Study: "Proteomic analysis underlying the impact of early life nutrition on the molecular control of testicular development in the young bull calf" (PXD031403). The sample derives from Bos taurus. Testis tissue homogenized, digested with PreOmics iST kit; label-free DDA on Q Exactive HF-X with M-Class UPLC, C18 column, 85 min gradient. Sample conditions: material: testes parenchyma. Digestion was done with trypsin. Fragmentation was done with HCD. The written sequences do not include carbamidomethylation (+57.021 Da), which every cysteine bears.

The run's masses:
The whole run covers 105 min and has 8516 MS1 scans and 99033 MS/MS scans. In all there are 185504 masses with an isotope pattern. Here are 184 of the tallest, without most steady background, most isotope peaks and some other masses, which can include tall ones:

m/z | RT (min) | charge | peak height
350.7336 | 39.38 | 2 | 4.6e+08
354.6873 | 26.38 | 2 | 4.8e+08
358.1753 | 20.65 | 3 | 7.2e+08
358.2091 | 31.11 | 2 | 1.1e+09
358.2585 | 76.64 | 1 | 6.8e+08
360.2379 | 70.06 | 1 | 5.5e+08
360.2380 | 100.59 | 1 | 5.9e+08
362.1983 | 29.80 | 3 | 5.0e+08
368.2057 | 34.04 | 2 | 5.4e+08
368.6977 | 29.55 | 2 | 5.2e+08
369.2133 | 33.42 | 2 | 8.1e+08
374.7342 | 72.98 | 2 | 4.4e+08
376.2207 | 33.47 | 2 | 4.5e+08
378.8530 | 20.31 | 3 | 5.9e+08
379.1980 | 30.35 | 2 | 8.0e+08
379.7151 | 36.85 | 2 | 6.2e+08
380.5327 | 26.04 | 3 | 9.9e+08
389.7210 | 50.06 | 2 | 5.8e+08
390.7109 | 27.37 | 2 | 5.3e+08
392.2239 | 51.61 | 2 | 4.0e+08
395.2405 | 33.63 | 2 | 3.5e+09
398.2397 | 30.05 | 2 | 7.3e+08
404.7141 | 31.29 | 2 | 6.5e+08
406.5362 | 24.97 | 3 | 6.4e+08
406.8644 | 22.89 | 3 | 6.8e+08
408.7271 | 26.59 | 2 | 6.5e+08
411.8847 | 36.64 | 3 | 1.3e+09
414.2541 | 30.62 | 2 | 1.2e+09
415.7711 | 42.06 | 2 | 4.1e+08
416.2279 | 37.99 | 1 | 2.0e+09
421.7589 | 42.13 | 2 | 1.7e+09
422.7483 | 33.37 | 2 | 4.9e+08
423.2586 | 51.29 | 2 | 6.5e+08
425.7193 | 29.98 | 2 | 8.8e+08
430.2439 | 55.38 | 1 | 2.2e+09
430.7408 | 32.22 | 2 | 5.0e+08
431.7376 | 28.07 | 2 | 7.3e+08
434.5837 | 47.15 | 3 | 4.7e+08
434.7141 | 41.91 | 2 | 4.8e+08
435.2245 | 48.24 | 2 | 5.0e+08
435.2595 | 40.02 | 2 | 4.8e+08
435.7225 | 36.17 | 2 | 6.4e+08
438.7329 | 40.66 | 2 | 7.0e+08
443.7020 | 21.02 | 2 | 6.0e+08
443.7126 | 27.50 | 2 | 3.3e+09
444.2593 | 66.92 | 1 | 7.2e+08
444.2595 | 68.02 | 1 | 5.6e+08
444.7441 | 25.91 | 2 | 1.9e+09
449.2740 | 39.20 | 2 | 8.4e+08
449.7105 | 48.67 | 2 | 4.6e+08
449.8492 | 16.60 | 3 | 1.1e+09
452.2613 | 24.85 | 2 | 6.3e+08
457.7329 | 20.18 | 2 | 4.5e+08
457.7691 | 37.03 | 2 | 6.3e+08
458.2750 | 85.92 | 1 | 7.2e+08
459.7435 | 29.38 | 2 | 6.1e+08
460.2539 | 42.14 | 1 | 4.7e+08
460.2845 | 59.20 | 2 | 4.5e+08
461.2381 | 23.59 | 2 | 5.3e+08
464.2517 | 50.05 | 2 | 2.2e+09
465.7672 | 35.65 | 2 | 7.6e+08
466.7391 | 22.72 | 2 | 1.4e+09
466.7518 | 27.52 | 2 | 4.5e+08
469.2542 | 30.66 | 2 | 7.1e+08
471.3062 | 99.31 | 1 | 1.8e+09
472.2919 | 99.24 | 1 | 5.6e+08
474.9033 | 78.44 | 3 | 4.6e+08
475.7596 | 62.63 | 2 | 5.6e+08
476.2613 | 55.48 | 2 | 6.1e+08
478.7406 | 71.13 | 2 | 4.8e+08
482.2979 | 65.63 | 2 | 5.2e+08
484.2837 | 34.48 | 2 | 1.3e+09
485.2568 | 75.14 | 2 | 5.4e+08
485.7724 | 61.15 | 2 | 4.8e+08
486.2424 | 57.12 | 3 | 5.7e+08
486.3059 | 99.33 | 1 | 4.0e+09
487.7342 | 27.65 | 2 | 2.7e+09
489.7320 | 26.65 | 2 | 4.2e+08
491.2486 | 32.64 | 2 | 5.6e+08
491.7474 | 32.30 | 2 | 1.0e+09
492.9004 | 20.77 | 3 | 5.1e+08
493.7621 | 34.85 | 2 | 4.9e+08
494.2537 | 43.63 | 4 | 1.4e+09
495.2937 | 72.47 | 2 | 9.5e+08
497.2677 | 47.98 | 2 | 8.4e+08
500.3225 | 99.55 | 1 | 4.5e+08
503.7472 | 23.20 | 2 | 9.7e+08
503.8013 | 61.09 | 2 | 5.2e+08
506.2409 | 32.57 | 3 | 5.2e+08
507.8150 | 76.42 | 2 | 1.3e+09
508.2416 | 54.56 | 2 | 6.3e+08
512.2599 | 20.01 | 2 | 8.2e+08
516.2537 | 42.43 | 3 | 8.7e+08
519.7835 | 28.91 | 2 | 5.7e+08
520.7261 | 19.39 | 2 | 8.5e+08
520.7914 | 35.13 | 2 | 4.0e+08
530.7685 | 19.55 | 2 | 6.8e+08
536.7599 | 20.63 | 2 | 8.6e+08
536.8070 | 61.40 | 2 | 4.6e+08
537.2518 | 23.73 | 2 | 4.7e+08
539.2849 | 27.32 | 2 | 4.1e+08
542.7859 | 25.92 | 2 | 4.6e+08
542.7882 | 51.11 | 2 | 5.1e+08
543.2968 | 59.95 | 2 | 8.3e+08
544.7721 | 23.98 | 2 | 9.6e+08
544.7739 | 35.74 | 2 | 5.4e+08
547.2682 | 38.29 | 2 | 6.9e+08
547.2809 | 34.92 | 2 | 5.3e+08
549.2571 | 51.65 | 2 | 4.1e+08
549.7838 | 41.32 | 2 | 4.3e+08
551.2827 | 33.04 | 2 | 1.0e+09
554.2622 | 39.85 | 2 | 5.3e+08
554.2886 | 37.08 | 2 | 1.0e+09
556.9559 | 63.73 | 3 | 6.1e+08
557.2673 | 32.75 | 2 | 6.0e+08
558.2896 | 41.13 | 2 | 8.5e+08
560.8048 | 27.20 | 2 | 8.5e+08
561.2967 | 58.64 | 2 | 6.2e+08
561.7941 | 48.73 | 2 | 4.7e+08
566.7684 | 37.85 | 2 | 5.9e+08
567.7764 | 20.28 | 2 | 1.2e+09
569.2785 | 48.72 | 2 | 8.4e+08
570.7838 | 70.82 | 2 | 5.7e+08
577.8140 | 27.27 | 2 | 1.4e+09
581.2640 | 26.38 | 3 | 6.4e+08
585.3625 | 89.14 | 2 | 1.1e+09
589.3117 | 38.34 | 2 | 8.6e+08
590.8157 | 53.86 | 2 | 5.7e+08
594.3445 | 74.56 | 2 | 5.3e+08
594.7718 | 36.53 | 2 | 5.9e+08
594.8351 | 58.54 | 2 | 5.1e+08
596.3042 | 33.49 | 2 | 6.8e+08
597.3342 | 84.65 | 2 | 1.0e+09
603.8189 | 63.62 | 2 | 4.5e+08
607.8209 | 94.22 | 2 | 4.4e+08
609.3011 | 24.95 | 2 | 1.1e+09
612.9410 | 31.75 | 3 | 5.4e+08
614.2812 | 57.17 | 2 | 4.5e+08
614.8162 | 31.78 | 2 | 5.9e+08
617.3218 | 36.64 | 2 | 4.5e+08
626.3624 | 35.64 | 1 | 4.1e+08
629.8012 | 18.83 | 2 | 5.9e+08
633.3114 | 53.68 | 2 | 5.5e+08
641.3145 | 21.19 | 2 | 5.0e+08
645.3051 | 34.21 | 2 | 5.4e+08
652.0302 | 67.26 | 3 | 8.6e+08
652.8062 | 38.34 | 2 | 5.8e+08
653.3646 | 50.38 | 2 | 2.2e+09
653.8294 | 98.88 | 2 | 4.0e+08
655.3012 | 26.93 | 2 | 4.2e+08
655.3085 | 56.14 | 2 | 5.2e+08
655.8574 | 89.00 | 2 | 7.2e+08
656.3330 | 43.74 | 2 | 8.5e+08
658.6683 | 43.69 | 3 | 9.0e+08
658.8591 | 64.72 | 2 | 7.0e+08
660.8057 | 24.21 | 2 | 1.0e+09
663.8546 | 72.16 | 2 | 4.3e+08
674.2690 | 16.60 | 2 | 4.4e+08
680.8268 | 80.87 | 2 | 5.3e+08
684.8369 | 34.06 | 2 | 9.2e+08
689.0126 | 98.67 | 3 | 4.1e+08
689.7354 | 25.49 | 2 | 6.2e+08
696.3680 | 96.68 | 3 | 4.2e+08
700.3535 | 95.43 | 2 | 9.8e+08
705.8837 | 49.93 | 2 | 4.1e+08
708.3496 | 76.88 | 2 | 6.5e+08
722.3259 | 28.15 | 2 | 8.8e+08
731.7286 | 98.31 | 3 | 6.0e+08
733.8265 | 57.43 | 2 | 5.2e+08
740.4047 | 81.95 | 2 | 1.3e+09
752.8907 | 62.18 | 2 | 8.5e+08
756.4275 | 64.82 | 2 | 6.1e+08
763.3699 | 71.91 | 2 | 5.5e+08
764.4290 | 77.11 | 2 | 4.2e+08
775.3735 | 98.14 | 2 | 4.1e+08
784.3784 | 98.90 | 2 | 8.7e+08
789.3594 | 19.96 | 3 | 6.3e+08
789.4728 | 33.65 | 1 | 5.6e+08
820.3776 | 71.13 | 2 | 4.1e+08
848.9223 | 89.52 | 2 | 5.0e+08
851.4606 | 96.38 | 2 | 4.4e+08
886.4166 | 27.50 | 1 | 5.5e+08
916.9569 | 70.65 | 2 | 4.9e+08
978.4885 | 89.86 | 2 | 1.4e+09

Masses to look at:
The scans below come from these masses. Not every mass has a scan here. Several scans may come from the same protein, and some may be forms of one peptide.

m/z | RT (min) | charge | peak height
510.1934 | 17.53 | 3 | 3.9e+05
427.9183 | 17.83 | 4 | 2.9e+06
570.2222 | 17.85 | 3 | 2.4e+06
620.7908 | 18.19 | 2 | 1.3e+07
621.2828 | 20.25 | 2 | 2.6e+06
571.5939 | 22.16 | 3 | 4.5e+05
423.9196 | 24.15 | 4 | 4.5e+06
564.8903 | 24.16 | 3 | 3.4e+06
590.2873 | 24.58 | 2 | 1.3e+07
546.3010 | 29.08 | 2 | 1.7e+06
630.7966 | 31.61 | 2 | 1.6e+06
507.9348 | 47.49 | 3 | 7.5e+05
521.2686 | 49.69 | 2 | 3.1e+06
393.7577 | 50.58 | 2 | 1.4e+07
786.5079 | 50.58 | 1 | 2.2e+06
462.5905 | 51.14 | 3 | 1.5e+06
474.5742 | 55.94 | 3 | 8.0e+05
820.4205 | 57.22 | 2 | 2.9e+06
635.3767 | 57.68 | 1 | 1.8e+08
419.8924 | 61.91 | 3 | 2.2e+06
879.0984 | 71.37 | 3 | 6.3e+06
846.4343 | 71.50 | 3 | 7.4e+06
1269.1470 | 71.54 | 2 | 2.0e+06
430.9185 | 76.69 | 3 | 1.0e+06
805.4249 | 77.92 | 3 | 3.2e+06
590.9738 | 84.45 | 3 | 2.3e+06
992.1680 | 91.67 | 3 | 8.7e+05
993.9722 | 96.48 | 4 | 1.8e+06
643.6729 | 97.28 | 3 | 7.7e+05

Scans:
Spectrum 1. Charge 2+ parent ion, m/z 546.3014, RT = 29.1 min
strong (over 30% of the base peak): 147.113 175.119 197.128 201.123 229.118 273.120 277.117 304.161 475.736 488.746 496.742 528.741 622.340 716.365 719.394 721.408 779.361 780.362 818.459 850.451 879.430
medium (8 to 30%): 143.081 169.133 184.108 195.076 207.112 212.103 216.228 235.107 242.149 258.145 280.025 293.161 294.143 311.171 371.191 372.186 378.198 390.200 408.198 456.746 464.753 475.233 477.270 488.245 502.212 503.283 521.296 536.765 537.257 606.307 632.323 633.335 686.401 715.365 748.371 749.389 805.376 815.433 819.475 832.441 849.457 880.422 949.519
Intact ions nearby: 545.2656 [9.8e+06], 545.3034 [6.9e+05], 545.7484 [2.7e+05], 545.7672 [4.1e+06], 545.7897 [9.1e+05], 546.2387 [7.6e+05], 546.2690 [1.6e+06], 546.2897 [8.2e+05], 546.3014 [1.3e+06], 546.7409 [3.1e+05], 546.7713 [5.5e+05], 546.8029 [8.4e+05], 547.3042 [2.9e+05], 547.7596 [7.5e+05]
What it could be:
1) AAVEVTSTSVK 99%
Source protein: HAUS augmin like complex subunit 7 (HAUS7, A0AAA9SKB6)
Identified fragments: {"850.45": "y8", "721.41": "y7", "622.34": "y6", "147.11": "y1", "949.52": "y9", "242.15": "b3", "503.28": "y5-H2O", "521.30": "y5", "143.08": "b2", "371.19": "b4", "832.44": "y8-H2O"}

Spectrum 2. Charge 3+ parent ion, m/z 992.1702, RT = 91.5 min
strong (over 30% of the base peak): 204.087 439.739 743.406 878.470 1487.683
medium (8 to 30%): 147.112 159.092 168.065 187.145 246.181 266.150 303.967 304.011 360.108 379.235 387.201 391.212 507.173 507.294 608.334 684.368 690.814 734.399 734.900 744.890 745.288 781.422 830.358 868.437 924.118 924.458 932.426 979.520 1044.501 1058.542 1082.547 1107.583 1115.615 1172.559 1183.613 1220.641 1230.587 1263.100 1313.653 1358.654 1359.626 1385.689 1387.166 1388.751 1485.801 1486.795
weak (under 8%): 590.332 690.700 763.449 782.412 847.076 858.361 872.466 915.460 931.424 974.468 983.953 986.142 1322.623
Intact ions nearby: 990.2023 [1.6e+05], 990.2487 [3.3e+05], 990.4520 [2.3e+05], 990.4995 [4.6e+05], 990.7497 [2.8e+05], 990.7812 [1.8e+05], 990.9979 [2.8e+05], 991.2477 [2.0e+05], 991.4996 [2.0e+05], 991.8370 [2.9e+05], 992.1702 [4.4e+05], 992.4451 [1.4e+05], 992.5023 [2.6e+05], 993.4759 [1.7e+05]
What it could be: unidentified

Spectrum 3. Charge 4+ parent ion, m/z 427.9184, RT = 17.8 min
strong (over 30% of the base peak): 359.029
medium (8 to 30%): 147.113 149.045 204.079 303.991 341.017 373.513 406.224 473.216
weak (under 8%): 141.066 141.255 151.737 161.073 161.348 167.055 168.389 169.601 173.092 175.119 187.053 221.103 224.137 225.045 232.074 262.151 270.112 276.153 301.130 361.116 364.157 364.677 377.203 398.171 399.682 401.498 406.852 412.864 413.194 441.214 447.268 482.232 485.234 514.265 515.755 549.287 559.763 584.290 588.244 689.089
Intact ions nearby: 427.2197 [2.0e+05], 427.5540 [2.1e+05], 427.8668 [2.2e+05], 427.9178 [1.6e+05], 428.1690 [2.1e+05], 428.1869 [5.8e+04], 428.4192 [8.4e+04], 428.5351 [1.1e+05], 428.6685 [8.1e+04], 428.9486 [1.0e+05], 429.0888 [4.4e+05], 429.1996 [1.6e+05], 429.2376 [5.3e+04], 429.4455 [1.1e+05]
What it could be:
1) CAEENCFM[Oxidation]HHTEK 99%
Source protein: Complement C3 (C3, Q2UVX4)
Identified fragments: {"204.08": "a2", "473.22": "y7(2+)", "147.11": "y1", "361.12": "b3", "399.68": "y6(2+)", "377.20": "y3", "232.07": "b2", "514.27": "y4", "276.15": "y2", "441.21": "y7-CH4SO(2+)"}

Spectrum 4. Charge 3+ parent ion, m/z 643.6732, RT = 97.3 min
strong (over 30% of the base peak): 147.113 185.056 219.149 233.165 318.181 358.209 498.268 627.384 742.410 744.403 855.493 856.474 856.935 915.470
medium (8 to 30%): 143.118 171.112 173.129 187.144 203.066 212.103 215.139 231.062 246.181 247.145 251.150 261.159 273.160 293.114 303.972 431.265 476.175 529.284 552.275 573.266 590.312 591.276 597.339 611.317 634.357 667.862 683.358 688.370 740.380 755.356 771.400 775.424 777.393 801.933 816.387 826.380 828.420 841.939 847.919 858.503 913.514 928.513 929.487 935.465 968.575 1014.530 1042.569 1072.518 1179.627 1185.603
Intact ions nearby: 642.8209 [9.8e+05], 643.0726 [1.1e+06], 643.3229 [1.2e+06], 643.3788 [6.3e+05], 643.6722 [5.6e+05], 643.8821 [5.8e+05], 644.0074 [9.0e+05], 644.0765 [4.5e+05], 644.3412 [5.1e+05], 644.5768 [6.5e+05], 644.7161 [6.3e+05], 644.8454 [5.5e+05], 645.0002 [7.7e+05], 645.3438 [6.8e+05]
What it could be:
1) VFENFLHNAIFVPRPE 99%
Source protein: Tyrosine-protein kinase receptor (IGF1R, A0A3Q1NB49)
Identified fragments: {"744.40": "y6", "498.27": "y4", "219.15": "a2", "915.47": "y15(2+)", "597.34": "y5", "1072.52": "b9", "247.15": "b2", "431.27": "int. AIFV", "841.94": "y14(2+)", "1042.57": "y9", "1179.63": "y10", "590.31": "y10(2+)", "928.51": "y8", "1185.60": "b10"}

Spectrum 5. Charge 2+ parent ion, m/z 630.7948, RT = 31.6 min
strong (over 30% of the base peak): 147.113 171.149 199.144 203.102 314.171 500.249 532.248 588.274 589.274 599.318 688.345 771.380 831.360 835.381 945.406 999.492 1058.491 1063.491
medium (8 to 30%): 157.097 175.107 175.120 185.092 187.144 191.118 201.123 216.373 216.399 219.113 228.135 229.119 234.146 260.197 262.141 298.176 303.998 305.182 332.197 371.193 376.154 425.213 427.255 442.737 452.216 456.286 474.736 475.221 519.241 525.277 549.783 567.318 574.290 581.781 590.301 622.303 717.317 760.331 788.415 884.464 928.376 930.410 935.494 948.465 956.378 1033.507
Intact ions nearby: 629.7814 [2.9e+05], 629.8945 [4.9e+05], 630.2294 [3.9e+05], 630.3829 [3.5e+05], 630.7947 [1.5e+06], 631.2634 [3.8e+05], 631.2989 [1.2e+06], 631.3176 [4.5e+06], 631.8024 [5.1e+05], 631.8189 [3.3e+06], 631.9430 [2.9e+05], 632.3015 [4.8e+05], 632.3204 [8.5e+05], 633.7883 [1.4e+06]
What it could be:
1) TTINNEYSYR 99%
Source protein: Tyrosine-protein kinase receptor (IGF1R, A0A3Q1NB49)
Identified fragments: {"945.41": "y7", "1058.49": "y8", "831.36": "y6", "588.27": "y4", "203.10": "b2", "717.32": "y5", "175.11": "a2", "425.21": "y3", "298.18": "b3-H2O", "175.12": "y1", "928.38": "y7-NH3", "185.09": "b2-H2O"}
Looks chimeric with: VVDLM[Oxidation]VHM[Oxidation]ASK (2+, m/z 631.32): y1 147.11, b2 199.14, y2 234.15, y3 305.18, b3 314.17, b4 427.26, y4 452.22, b5 574.29, y5 589.27, y6 688.35, y7 835.38, y8 948.47, y9 1063.49

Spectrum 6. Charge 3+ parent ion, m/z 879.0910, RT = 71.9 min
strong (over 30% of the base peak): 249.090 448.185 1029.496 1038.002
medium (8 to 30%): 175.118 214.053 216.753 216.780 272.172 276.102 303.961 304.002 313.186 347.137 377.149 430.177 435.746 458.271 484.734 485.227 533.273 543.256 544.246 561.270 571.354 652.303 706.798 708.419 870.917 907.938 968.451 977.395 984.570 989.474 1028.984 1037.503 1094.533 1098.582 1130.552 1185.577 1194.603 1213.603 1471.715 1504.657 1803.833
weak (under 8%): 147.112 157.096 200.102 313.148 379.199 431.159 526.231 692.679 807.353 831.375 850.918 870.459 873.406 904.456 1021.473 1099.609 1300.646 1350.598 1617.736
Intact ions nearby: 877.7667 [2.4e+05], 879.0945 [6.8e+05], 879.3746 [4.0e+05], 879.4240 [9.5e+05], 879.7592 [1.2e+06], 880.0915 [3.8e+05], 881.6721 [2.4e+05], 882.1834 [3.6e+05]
What it could be:
1) TM[Oxidation]QALPYNTQGNSNN[Deamidated]YLHLSVPR 45%
2) TM[Oxidation]QALPYNTQGNSN[Deamidated]NYLHLSVPR 35%
3) TM[Oxidation]QALPYNTQGN[Deamidated]SNNYLHLSVPR 15%
These differ only in where the modification sits.
Source protein: Complement C3 (C3, Q2UVX4)
Identified fragments (top candidate): {"1038.00": "y18(2+)", "448.19": "b4", "249.09": "b2", "1029.50": "y18-NH3(2+)", "272.17": "y2", "708.42": "y6", "561.27": "b5", "458.27": "y4", "377.15": "b3", "1094.53": "y19(2+)", "571.35": "y5", "1028.98": "y18-H2O(2+)", "1471.72": "y13", "907.94": "y16(2+)", "543.26": "b5-H2O", "313.19": "int. QAL", "1185.58": "y21-NH3(2+)", "430.18": "b4-H2O", "533.27": "a5", "989.47": "y17(2+)", "276.10": "int. M[Oxidation]Q", "984.57": "y8", "175.12": "y1", "347.14": "int. M[Oxidation]QA", "544.25": "b5-NH3", "1099.61": "y9", "431.16": "b4-NH3", "1300.65": "y11", "200.10": "int. QA", "873.41": "prec-NH3(3+)", "313.15": "b3-CH4SO", "850.92": "y15(2+)"}

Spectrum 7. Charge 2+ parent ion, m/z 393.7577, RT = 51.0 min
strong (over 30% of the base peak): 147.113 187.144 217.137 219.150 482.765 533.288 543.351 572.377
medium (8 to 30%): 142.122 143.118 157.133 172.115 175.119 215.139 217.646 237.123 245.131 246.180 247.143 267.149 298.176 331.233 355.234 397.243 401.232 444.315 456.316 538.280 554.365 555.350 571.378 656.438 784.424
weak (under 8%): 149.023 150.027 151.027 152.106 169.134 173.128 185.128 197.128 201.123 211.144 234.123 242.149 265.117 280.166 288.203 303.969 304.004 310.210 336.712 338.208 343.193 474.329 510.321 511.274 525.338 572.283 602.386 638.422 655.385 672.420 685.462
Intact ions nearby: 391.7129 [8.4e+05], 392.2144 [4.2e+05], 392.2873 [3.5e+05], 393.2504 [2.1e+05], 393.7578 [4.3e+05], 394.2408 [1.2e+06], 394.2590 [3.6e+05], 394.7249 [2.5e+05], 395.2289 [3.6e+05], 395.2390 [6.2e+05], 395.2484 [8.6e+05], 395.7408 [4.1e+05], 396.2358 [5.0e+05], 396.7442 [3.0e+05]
What it could be:
1) TLQLLAK 98%
Source protein: TRAF3 interacting protein 3 (TRAF3IP3, F6RMH4)
Identified fragments: {"187.14": "a2", "147.11": "y1", "572.38": "y5", "555.35": "y5-NH3", "215.14": "b2", "444.32": "y4", "355.23": "int. LQL", "331.23": "y3", "197.13": "b2-H2O", "685.46": "y6", "201.12": "y2-NH3", "343.19": "b3"}

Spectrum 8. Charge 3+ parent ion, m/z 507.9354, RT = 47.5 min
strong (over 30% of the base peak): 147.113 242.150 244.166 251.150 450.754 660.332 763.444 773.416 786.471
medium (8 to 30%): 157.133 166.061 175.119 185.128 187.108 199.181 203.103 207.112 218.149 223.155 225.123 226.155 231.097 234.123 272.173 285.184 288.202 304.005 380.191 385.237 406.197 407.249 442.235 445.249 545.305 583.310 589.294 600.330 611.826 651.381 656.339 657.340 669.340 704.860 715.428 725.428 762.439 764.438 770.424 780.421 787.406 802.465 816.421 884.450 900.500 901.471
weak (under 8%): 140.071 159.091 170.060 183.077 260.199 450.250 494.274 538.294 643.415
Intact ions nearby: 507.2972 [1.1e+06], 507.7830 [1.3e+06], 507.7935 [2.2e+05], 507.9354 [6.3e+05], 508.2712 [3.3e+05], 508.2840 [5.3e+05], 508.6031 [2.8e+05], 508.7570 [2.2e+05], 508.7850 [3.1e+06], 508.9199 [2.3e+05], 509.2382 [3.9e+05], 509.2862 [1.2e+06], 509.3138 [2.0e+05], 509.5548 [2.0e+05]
What it could be:
1) IADGPDEVHLSAVAK 99%
Source protein: Acyl-CoA dehydrogenase family member 11 (ACAD11, Q0P5G8)
Identified fragments: {"660.33": "y13-H2O(2+)", "147.11": "y1", "611.83": "y12(2+)", "157.13": "a2", "185.13": "b2", "669.34": "y13(2+)", "725.43": "y7", "704.86": "y14(2+)", "583.31": "y11(2+)", "218.15": "y2"}

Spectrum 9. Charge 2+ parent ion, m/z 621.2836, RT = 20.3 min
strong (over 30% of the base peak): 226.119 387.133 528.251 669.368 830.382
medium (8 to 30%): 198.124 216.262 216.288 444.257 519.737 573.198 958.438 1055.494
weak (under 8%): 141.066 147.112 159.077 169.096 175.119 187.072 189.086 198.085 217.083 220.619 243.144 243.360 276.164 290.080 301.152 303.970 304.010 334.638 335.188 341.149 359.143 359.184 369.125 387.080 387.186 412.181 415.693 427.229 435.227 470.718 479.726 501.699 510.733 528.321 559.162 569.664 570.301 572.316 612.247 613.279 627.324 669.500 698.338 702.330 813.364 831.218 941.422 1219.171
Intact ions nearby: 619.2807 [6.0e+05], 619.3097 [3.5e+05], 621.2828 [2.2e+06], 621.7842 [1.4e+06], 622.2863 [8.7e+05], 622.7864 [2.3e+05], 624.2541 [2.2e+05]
What it could be:
1) ADPQ[Deamidated]CPQPATR 50%
2) ADPQCPQ[Deamidated]PATR 40%
These differ only in where the modification sits.
Source protein: Complement C3 (C3, Q2UVX4)
Identified fragments (top candidate): {"669.37": "y6", "528.25": "y9(2+)", "226.12": "int. PQ", "387.13": "int. PQ[Deamidated]C", "444.26": "y4", "519.74": "y9-NH3(2+)", "958.44": "y8", "573.20": "b5", "198.12": "int. PQ-CO", "1055.49": "y9", "175.12": "y1", "941.42": "y8-NH3", "187.07": "b2", "470.72": "y8-H2O(2+)", "159.08": "a2", "612.25": "int. PQ[Deamidated]CPQ", "335.19": "y6(2+)", "572.32": "y5", "479.73": "y8(2+)", "290.08": "int. Q[Deamidated]C", "427.23": "y4-NH3", "276.16": "y2", "169.10": "int. PA"}

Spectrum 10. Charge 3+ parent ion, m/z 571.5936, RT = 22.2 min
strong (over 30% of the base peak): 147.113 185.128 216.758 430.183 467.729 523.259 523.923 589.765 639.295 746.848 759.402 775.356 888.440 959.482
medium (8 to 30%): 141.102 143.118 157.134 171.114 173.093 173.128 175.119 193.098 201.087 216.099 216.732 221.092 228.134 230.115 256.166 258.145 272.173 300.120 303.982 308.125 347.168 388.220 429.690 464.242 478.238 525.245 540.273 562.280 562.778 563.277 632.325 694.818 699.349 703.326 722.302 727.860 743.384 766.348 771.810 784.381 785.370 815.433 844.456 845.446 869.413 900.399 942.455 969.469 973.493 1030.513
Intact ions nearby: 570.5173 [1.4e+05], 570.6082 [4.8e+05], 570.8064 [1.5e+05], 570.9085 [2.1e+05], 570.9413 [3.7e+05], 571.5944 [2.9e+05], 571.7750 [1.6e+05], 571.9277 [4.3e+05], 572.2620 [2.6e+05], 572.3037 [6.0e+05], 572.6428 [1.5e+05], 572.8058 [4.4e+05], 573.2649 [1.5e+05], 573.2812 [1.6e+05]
What it could be:
1) YGSQVEDQRECVSR 99%
Source protein: Tyrosine-protein kinase receptor (IGF1R, A0A3Q1NB49)
Identified fragments: {"775.36": "y13(2+)", "467.73": "y7(2+)", "639.30": "y10(2+)", "746.85": "y12(2+)", "589.77": "y9(2+)", "694.82": "y11-NH3(2+)", "221.09": "b2", "175.12": "y1", "703.33": "y11(2+)", "766.35": "y13-H2O(2+)", "525.25": "y8(2+)", "308.13": "b3", "193.10": "a2"}

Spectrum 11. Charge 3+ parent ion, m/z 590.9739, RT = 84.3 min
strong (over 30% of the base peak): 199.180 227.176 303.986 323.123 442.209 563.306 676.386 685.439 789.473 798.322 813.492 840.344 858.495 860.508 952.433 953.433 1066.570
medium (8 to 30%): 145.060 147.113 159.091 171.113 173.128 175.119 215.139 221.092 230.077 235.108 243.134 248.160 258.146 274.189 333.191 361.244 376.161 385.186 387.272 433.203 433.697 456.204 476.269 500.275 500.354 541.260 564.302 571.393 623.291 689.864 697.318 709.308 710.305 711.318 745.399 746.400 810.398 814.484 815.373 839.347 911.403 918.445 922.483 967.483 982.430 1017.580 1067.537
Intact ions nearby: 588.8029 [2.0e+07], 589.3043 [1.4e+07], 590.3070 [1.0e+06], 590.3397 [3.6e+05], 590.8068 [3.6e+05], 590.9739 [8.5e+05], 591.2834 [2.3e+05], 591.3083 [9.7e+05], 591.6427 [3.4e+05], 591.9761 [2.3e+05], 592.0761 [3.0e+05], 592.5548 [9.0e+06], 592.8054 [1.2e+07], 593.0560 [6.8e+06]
What it could be:
1) N[Deamidated]GGLGHM[Oxidation]NIALLSDLTK 95%
Source protein: Thioredoxin-dependent peroxide reductase, mitochondrial (PRDX3, P35705)
Identified fragments: {"789.47": "y7", "860.51": "y8", "676.39": "y6", "563.31": "y5", "798.32": "b8", "147.11": "y1", "982.43": "b10", "230.08": "b3", "456.20": "b9(2+)", "145.06": "a2", "248.16": "y2", "361.24": "y3", "911.40": "b9", "697.32": "b14-NH3(2+)", "918.45": "b10-CH4SO", "476.27": "y4"}

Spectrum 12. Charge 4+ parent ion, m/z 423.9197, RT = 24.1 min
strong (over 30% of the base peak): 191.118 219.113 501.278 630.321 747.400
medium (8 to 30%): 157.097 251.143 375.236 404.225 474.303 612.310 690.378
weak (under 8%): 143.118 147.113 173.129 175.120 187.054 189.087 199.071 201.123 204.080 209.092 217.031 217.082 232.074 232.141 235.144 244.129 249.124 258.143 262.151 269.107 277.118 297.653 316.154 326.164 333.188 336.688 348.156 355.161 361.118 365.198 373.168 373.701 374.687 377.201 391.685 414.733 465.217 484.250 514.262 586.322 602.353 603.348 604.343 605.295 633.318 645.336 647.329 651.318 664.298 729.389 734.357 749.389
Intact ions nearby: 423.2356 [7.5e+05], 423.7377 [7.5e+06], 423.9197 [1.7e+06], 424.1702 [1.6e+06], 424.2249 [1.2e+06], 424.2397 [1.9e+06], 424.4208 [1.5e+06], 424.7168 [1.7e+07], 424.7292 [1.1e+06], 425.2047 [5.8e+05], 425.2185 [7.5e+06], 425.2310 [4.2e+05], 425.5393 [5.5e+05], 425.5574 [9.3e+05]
Relative to scan 3, the neutral mass is about 15.99 Da lighter. Shared peaks include that scan's b2, b3, y1, y3 and y4. Shifted by that mass, divided by the ion's charge: that scan's y6(2+) to 391.69, y7(2+) to 465.22.
What it could be:
1) CAEENCFMHHTEK 90%
Source protein: Complement C3 (C3, Q2UVX4)
Identified fragments: {"147.11": "y1", "391.69": "y6(2+)", "326.16": "y5(2+)", "651.32": "y5", "514.26": "y4", "361.12": "b3", "204.08": "a2", "465.22": "y7(2+)", "258.14": "y2-H2O", "232.07": "b2", "249.12": "y4-NH3(2+)", "377.20": "y3"}
Looks chimeric with: VGSEVISR (2+, m/z 423.74): b2 157.10, y1 175.12, b3 244.13, y2 262.15, y3 375.24, y4 474.30, y5 603.35, y6 690.38, y7 747.40

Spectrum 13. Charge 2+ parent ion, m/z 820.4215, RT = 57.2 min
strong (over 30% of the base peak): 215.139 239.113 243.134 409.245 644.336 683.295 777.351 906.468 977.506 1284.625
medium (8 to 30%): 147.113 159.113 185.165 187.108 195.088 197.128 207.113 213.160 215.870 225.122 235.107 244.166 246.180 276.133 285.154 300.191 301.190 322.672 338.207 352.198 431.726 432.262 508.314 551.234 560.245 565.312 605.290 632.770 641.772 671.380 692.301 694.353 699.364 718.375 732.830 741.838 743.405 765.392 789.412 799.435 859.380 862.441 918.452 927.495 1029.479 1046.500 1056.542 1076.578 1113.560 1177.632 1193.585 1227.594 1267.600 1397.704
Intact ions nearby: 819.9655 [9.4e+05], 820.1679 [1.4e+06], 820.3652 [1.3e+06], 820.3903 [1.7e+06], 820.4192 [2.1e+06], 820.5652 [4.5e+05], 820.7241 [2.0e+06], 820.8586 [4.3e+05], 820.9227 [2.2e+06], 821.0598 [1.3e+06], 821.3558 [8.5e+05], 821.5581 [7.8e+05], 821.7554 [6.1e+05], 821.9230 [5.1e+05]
What it could be:
1) EIIGNGEQQYVYVK 99%
Source protein: Endoribonuclease LACTB2 (LACTB2, Q1LZ83)
Identified fragments: {"215.14": "a2", "243.13": "b2", "1284.63": "y11", "409.25": "y3", "147.11": "y1", "1113.56": "y9", "927.50": "y7", "508.31": "y4", "1227.59": "y10", "1397.70": "y12", "671.38": "y5", "246.18": "y2", "699.36": "y12(2+)", "799.44": "y6", "225.12": "b2-H2O", "1267.60": "y11-NH3", "338.21": "b3-H2O", "285.15": "int. IGN", "1056.54": "y8"}

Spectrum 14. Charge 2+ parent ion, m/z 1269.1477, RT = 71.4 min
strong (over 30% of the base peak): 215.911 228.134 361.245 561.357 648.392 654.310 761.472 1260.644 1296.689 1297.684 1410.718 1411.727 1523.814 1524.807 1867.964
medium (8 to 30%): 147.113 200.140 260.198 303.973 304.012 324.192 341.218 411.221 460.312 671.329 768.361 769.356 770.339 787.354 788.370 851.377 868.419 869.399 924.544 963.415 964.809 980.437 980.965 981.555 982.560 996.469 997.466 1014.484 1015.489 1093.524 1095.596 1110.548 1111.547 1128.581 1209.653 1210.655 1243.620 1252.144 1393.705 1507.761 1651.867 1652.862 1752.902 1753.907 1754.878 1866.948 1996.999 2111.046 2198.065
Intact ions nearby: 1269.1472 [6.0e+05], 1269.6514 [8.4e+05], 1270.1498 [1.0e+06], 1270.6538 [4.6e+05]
What it could be:
1) QVLSNENTQLNSNNGYLSTVTIK 99%
Source protein: Complement C3 (C3, Q2UVX4)
Identified fragments: {"361.25": "y3", "648.39": "y6", "1260.64": "prec-NH3(2+)", "1410.72": "y13", "1297.68": "y12 13C", "761.47": "y7", "1296.69": "y12", "654.31": "b6-NH3", "1523.81": "y14", "561.36": "y5", "228.13": "b2", "147.11": "y1", "1111.55": "b10-NH3 13C", "460.31": "y4", "200.14": "a2", "869.40": "b8-NH3", "982.56": "y9 13C", "1110.55": "b10-NH3", "1095.60": "y10", "981.56": "y9", "997.47": "b9-NH3", "260.20": "y2", "341.22": "b3", "1393.71": "y13-NH3", "1866.95": "y17", "671.33": "b6", "1209.65": "y11", "1015.49": "b9 13C", "768.36": "b7-NH3", "324.19": "b3-NH3", "924.54": "y8", "868.42": "b8-H2O", "1651.87": "y15", "1752.90": "y16", "996.47": "b9-H2O", "1014.48": "b9", "411.22": "b4-NH3"}

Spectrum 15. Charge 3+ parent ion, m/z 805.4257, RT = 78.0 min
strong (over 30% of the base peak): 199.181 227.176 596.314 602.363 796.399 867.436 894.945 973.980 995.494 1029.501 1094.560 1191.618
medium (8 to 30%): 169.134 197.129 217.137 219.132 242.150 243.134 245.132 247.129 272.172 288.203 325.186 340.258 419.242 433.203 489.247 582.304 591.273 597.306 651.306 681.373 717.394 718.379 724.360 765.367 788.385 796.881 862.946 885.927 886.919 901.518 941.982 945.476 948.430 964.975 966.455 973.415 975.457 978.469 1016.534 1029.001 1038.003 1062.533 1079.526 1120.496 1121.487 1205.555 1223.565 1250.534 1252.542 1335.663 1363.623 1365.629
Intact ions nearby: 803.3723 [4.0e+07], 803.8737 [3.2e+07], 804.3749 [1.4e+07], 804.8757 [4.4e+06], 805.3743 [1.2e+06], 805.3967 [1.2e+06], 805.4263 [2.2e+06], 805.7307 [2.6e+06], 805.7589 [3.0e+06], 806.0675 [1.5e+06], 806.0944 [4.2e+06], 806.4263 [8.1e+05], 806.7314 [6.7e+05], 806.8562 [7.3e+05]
What it could be:
1) ILLQGTPVAQM[Oxidation]TEDAIDGERLK 90%
Source protein: Complement C3 (C3, Q2UVX4)
Identified fragments: {"894.95": "y16(2+)", "227.18": "b2", "199.18": "a2", "973.98": "y18(2+)", "1094.56": "y20(2+)", "602.36": "y5", "1029.50": "y19-NH3(2+)", "862.95": "y16-CH4SO(2+)", "242.15": "int. LQ", "169.13": "int. PV-CO", "1038.00": "y19(2+)", "901.52": "y8", "796.88": "y14(2+)", "885.93": "y16-H2O(2+)", "197.13": "int. PV", "941.98": "y18-CH4SO(2+)", "717.39": "y6", "788.39": "y14-NH3(2+)", "340.26": "b3", "964.98": "y18-H2O(2+)", "945.48": "y17(2+)", "1016.53": "y9", "1029.00": "y19-H2O(2+)"}
Looks chimeric with: LDDGHLNNSLGSPVQADVYFPR (3+, m/z 805.40): y2 272.17, y3 419.24, y4 582.30, b6 651.31, y5 681.37, y6 796.40, y7 867.44, y8 995.49, y10 1191.62, b12 1223.57, y12 1335.66

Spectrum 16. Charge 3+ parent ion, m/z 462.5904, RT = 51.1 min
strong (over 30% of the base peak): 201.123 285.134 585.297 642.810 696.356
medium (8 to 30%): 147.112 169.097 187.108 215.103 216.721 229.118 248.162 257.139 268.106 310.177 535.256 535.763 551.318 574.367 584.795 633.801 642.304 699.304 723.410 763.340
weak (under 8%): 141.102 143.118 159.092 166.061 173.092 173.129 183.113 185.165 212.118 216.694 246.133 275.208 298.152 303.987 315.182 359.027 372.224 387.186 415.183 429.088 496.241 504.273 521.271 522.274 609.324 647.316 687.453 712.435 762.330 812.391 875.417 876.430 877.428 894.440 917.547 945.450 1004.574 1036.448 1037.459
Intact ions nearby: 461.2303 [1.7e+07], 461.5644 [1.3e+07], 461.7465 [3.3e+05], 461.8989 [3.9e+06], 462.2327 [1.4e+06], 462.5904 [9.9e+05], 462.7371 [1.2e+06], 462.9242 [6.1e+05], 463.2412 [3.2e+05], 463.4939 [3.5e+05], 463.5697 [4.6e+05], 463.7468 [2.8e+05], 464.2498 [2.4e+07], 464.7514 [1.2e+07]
What it could be:
1) FHPSTEIIWKK 99%
Source protein: CD58 molecule (CD58, A0AAA9S547)
Identified fragments: {"285.13": "b2", "147.11": "y1", "551.32": "y9(2+)", "574.37": "y4", "699.30": "b6", "257.14": "a2", "1004.57": "y8", "687.45": "y5", "812.39": "b7", "275.21": "y2", "917.55": "y7", "159.09": "Imm-W"}

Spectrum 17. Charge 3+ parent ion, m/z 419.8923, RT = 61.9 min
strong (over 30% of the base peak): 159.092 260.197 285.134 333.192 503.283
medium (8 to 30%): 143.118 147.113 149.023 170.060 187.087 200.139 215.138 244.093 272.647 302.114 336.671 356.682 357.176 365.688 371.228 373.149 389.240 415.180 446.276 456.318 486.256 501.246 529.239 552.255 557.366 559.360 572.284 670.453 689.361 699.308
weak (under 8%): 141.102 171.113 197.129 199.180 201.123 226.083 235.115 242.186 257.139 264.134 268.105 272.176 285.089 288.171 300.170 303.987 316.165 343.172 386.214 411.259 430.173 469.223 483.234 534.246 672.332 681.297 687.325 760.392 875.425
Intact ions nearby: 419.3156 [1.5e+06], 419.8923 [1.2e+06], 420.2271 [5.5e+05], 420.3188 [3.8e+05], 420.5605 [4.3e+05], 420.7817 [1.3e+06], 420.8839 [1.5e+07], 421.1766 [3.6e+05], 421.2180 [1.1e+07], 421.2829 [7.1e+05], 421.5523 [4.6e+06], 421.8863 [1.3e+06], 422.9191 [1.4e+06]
Relative to scan 16, the neutral mass is about 128.09 Da lighter. Shared peaks include scan 16's b2, b6 and y1. Moved by the same mass: scan 16's y4 to 446.28 (y3 here), y5 to 559.36 (y4 here).
What it could be:
1) FHPSTEIIWK 99%
Source protein: CD58 molecule (CD58, A0AAA9S547)
Identified fragments: {"159.09": "Imm-W", "333.19": "y2", "285.13": "b2", "147.11": "y1", "446.28": "y3", "559.36": "y4", "699.31": "b6", "552.26": "b5-H2O", "415.18": "int. PSTE", "316.17": "y2-NH3", "681.30": "b6-H2O", "235.12": "b4(2+)", "469.22": "b4", "257.14": "a2"}

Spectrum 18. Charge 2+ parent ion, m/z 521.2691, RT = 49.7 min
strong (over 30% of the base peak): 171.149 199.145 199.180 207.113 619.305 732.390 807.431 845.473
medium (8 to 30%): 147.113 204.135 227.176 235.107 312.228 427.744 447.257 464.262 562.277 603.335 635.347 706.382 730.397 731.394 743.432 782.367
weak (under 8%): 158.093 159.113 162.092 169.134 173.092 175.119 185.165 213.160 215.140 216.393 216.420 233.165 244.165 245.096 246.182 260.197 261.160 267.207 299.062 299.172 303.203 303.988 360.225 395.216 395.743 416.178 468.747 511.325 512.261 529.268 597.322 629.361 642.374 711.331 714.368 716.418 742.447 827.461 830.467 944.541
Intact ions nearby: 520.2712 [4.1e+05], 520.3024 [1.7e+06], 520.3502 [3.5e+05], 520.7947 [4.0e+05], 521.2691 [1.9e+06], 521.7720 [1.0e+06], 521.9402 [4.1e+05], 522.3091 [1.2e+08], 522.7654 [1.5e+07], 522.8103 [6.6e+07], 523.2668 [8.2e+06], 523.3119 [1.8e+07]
What it could be:
1) SFTAM[Oxidation]ELVK 99%
Source protein: Endoribonuclease LACTB2 (LACTB2, Q1LZ83)
Identified fragments: {"207.11": "a2", "807.43": "y7", "743.43": "y7-CH4SO", "706.38": "y6", "147.11": "y1", "235.11": "b2", "635.35": "y5", "512.26": "prec-H2O(2+)", "246.18": "y2", "468.75": "y8-H2O(2+)", "395.22": "y7-H2O(2+)"}

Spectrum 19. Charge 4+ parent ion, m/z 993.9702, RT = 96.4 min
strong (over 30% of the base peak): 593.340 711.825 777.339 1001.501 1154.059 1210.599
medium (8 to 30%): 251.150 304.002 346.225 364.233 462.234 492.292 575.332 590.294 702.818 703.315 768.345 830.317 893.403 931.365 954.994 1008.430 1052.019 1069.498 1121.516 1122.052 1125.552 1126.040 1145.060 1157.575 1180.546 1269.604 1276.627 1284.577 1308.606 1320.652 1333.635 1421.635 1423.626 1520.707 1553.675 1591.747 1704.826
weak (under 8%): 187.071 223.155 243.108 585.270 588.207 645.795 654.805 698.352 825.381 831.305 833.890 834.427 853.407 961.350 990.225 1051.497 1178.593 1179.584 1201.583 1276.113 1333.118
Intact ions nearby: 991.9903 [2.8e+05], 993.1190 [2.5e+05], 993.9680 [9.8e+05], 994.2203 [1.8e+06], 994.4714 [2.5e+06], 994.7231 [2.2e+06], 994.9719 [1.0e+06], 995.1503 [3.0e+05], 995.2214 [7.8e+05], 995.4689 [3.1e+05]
What it could be:
1) HLIQTPSGCGEQNMIGM[Oxidation]TPTVIAVHYLDSTDQWEK 99%
Source protein: Complement C3 (C3, Q2UVX4)
Identified fragments: {"1154.06": "y20(2+)", "777.34": "b14(2+)", "1001.50": "y17(2+)", "593.34": "b5", "711.83": "b13(2+)", "1210.60": "y21(2+)", "251.15": "b2", "1421.64": "y11", "1180.55": "b11", "492.29": "b4", "1052.02": "y18(2+)", "575.33": "b5-H2O", "1122.05": "y20-CH4SO(2+)", "893.40": "y7", "703.32": "b13-NH3(2+)", "1591.75": "y13", "1284.58": "y10", "768.35": "b14-H2O(2+)", "1276.63": "b24(2+)", "1125.55": "y19(2+)", "1145.06": "y20-H2O(2+)", "1308.61": "b12", "364.23": "b3", "1553.68": "b14", "1121.52": "y9", "590.29": "y4", "346.23": "b3-H2O", "462.23": "y3", "1520.71": "y12", "1008.43": "y8", "702.82": "b13-H2O(2+)", "1704.83": "y14", "1178.59": "y21-CH4SO(2+)", "243.11": "int. QN", "825.38": "b15-NH3(2+)", "1051.50": "b10", "645.80": "b12-H2O(2+)", "833.89": "b15(2+)", "1276.11": "y22(2+)", "588.21": "int. PSGCGE", "223.16": "a2", "654.81": "b12(2+)", "853.41": "b16-H2O(2+)", "1201.58": "y21-H2O(2+)", "1333.12": "y23(2+)", "187.07": "int. GE"}

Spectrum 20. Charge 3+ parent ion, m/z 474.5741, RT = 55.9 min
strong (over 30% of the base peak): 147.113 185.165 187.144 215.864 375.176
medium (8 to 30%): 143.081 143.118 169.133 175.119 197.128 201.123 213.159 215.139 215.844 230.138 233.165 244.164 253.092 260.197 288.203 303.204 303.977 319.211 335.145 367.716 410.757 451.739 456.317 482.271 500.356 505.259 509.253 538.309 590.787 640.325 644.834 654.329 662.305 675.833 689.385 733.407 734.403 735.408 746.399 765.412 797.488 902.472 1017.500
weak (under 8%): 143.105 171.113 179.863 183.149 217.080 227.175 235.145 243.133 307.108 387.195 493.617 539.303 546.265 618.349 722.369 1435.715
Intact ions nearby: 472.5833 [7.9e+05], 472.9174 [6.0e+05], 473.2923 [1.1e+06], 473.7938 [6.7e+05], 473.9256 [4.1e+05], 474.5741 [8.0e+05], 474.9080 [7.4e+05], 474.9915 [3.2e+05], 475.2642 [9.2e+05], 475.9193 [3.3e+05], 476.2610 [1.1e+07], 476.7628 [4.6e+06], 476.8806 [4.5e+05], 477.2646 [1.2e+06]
What it could be:
1) AAVYN[Deamidated]HFISDGVK 99%
Source protein: Complement C3 (C3, Q2UVX4)
Identified fragments: {"147.11": "y1", "640.33": "y11(2+)", "590.79": "y10(2+)", "765.41": "y7", "143.08": "b2", "303.20": "y3", "451.74": "y8(2+)", "675.83": "y12(2+)", "902.47": "y8", "505.26": "y5", "1017.50": "y9", "509.25": "y9(2+)", "618.35": "y6"}

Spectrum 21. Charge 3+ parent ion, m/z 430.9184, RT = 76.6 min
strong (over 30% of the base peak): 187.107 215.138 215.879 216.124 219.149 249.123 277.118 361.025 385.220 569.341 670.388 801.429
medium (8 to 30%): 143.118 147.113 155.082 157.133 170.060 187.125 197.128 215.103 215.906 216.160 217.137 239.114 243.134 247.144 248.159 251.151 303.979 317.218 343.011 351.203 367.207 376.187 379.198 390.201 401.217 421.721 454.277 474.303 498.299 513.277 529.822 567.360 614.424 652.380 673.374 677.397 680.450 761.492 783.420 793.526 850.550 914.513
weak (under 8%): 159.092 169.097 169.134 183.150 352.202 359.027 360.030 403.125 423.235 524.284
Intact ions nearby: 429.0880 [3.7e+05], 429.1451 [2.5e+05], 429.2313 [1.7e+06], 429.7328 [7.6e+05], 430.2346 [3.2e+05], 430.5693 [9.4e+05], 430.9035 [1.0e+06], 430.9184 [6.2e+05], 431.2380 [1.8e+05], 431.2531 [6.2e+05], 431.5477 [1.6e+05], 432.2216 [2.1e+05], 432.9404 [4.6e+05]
What it could be:
1) DVEPGILLHGLK 99%
Source protein: Tyrosine-protein kinase receptor (IGF1R, A0A3Q1NB49)
Identified fragments: {"187.11": "a2", "474.30": "y9(2+)", "680.45": "y6", "215.10": "b2", "850.55": "y8", "529.82": "y10-H2O(2+)", "567.36": "y5", "147.11": "y1", "454.28": "y4", "317.22": "y3", "793.53": "y7"}

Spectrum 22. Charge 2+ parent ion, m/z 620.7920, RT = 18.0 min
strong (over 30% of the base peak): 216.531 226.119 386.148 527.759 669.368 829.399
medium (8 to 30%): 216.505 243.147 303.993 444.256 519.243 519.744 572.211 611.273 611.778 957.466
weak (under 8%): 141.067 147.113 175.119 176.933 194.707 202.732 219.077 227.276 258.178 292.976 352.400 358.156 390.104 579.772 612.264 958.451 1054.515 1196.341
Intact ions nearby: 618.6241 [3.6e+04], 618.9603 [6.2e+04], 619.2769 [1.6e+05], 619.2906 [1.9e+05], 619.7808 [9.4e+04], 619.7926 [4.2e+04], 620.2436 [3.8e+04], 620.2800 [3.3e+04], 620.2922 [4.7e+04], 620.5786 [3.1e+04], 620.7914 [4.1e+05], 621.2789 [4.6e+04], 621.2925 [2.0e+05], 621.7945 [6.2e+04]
What it could be:
1) ADPQCPQPATR 99%
Source protein: Complement C3 (C3, Q2UVX4)
Identified fragments: {"669.37": "y6", "527.76": "y9(2+)", "829.40": "y7", "226.12": "int. PQ", "386.15": "int. PQC", "572.21": "b5", "444.26": "y4", "519.24": "y9-NH3(2+)", "957.47": "y8", "1054.52": "y9", "175.12": "y1"}

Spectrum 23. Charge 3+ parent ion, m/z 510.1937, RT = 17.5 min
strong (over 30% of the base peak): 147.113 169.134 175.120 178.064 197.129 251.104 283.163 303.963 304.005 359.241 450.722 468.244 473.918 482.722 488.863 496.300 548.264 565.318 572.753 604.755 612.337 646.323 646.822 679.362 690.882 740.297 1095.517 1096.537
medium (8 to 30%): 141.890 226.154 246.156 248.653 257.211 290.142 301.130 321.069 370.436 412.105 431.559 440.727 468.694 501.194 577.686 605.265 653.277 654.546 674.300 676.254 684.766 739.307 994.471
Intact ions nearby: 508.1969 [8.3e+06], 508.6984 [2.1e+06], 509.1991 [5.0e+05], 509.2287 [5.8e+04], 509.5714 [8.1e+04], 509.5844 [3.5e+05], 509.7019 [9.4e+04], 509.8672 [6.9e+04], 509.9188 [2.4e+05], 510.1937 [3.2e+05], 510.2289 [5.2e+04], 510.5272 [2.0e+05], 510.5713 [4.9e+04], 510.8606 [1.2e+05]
What it could be:
1) CCEDGM[Oxidation]RDNPMK 75%
2) CCEDGMRDNPM[Oxidation]K 15%
These differ only in where the modification sits.
Source protein: Complement C3 (C3, Q2UVX4)
Identified fragments (top candidate): {"604.76": "y10(2+)", "147.11": "y1", "572.75": "y10-CH4SO(2+)", "482.72": "y8(2+)", "488.86": "prec-CH4SO(3+)", "450.72": "y8-CH4SO(2+)", "684.77": "y11(2+)", "577.69": "b9(2+)", "676.25": "y11-NH3(2+)", "321.07": "b2"}

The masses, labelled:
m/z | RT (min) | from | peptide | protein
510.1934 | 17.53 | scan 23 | CCEDGM[Oxidation]RDNPMK (site uncertain) | C3
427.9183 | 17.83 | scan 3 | CAEENCFM[Oxidation]HHTEK | C3
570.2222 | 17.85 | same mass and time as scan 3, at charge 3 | CAEENCFM[Oxidation]HHTEK | C3
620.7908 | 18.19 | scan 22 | ADPQCPQPATR | C3
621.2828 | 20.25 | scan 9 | ADPQ[Deamidated]CPQPATR (site uncertain) | C3
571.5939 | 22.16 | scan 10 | YGSQVEDQRECVSR | IGF1R
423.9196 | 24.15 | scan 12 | CAEENCFMHHTEK | C3
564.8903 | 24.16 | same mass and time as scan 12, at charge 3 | CAEENCFMHHTEK | C3
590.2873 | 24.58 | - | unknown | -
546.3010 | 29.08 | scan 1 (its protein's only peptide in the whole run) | AAVEVTSTSVK | HAUS7 (rests on one peptide)
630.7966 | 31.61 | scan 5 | TTINNEYSYR | IGF1R
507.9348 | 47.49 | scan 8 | IADGPDEVHLSAVAK | ACAD11
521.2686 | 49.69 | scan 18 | SFTAM[Oxidation]ELVK | LACTB2
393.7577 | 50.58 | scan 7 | TLQLLAK | TRAF3IP3
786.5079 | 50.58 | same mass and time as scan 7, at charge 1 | TLQLLAK | TRAF3IP3
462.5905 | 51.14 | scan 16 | FHPSTEIIWKK | CD58
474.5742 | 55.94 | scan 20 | AAVYN[Deamidated]HFISDGVK | C3
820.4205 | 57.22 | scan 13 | EIIGNGEQQYVYVK | LACTB2
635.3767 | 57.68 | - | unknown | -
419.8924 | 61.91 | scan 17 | FHPSTEIIWK | CD58
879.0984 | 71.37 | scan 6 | TM[Oxidation]QALPYNTQGNSNN[Deamidated]YLHLSVPR (site uncertain) | C3
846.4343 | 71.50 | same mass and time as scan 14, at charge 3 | QVLSNENTQLNSNNGYLSTVTIK | C3
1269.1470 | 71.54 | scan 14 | QVLSNENTQLNSNNGYLSTVTIK | C3
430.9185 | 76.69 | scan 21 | DVEPGILLHGLK | IGF1R
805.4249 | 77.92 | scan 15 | ILLQGTPVAQM[Oxidation]TEDAIDGERLK | C3
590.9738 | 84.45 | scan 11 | N[Deamidated]GGLGHM[Oxidation]NIALLSDLTK | PRDX3
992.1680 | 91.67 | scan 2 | unknown | -
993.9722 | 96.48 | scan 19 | HLIQTPSGCGEQNMIGM[Oxidation]TPTVIAVHYLDSTDQWEK | C3
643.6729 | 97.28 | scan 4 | VFENFLHNAIFVPRPE | IGF1R

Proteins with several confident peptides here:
- Scans 3, 6, 9, 12, 14, 15, 19, 20, 22 and 23: 8 peptides of Complement C3 (C3, Q2UVX4). These scans cover residues 67-89, 438-460, 656-666, 691-702, 913-925, 979-1035 and 1511-1523 of its 1661 residues.
- Scans 4, 5, 10 and 21: 4 peptides of Tyrosine-protein kinase receptor (IGF1R, A0A3Q1NB49). These scans cover residues 209-218, 575-586, 735-750 and 883-896 of its 1381 residues.
- Scans 13 and 18: 2 peptides of Endoribonuclease LACTB2 (LACTB2, Q1LZ83). These scans cover residues 112-125 and 235-243 of its 288 residues.
- Scans 16 and 17: 2 peptides of CD58 molecule (CD58, A0AAA9S547). These scans cover residues 125-135 of its 323 residues.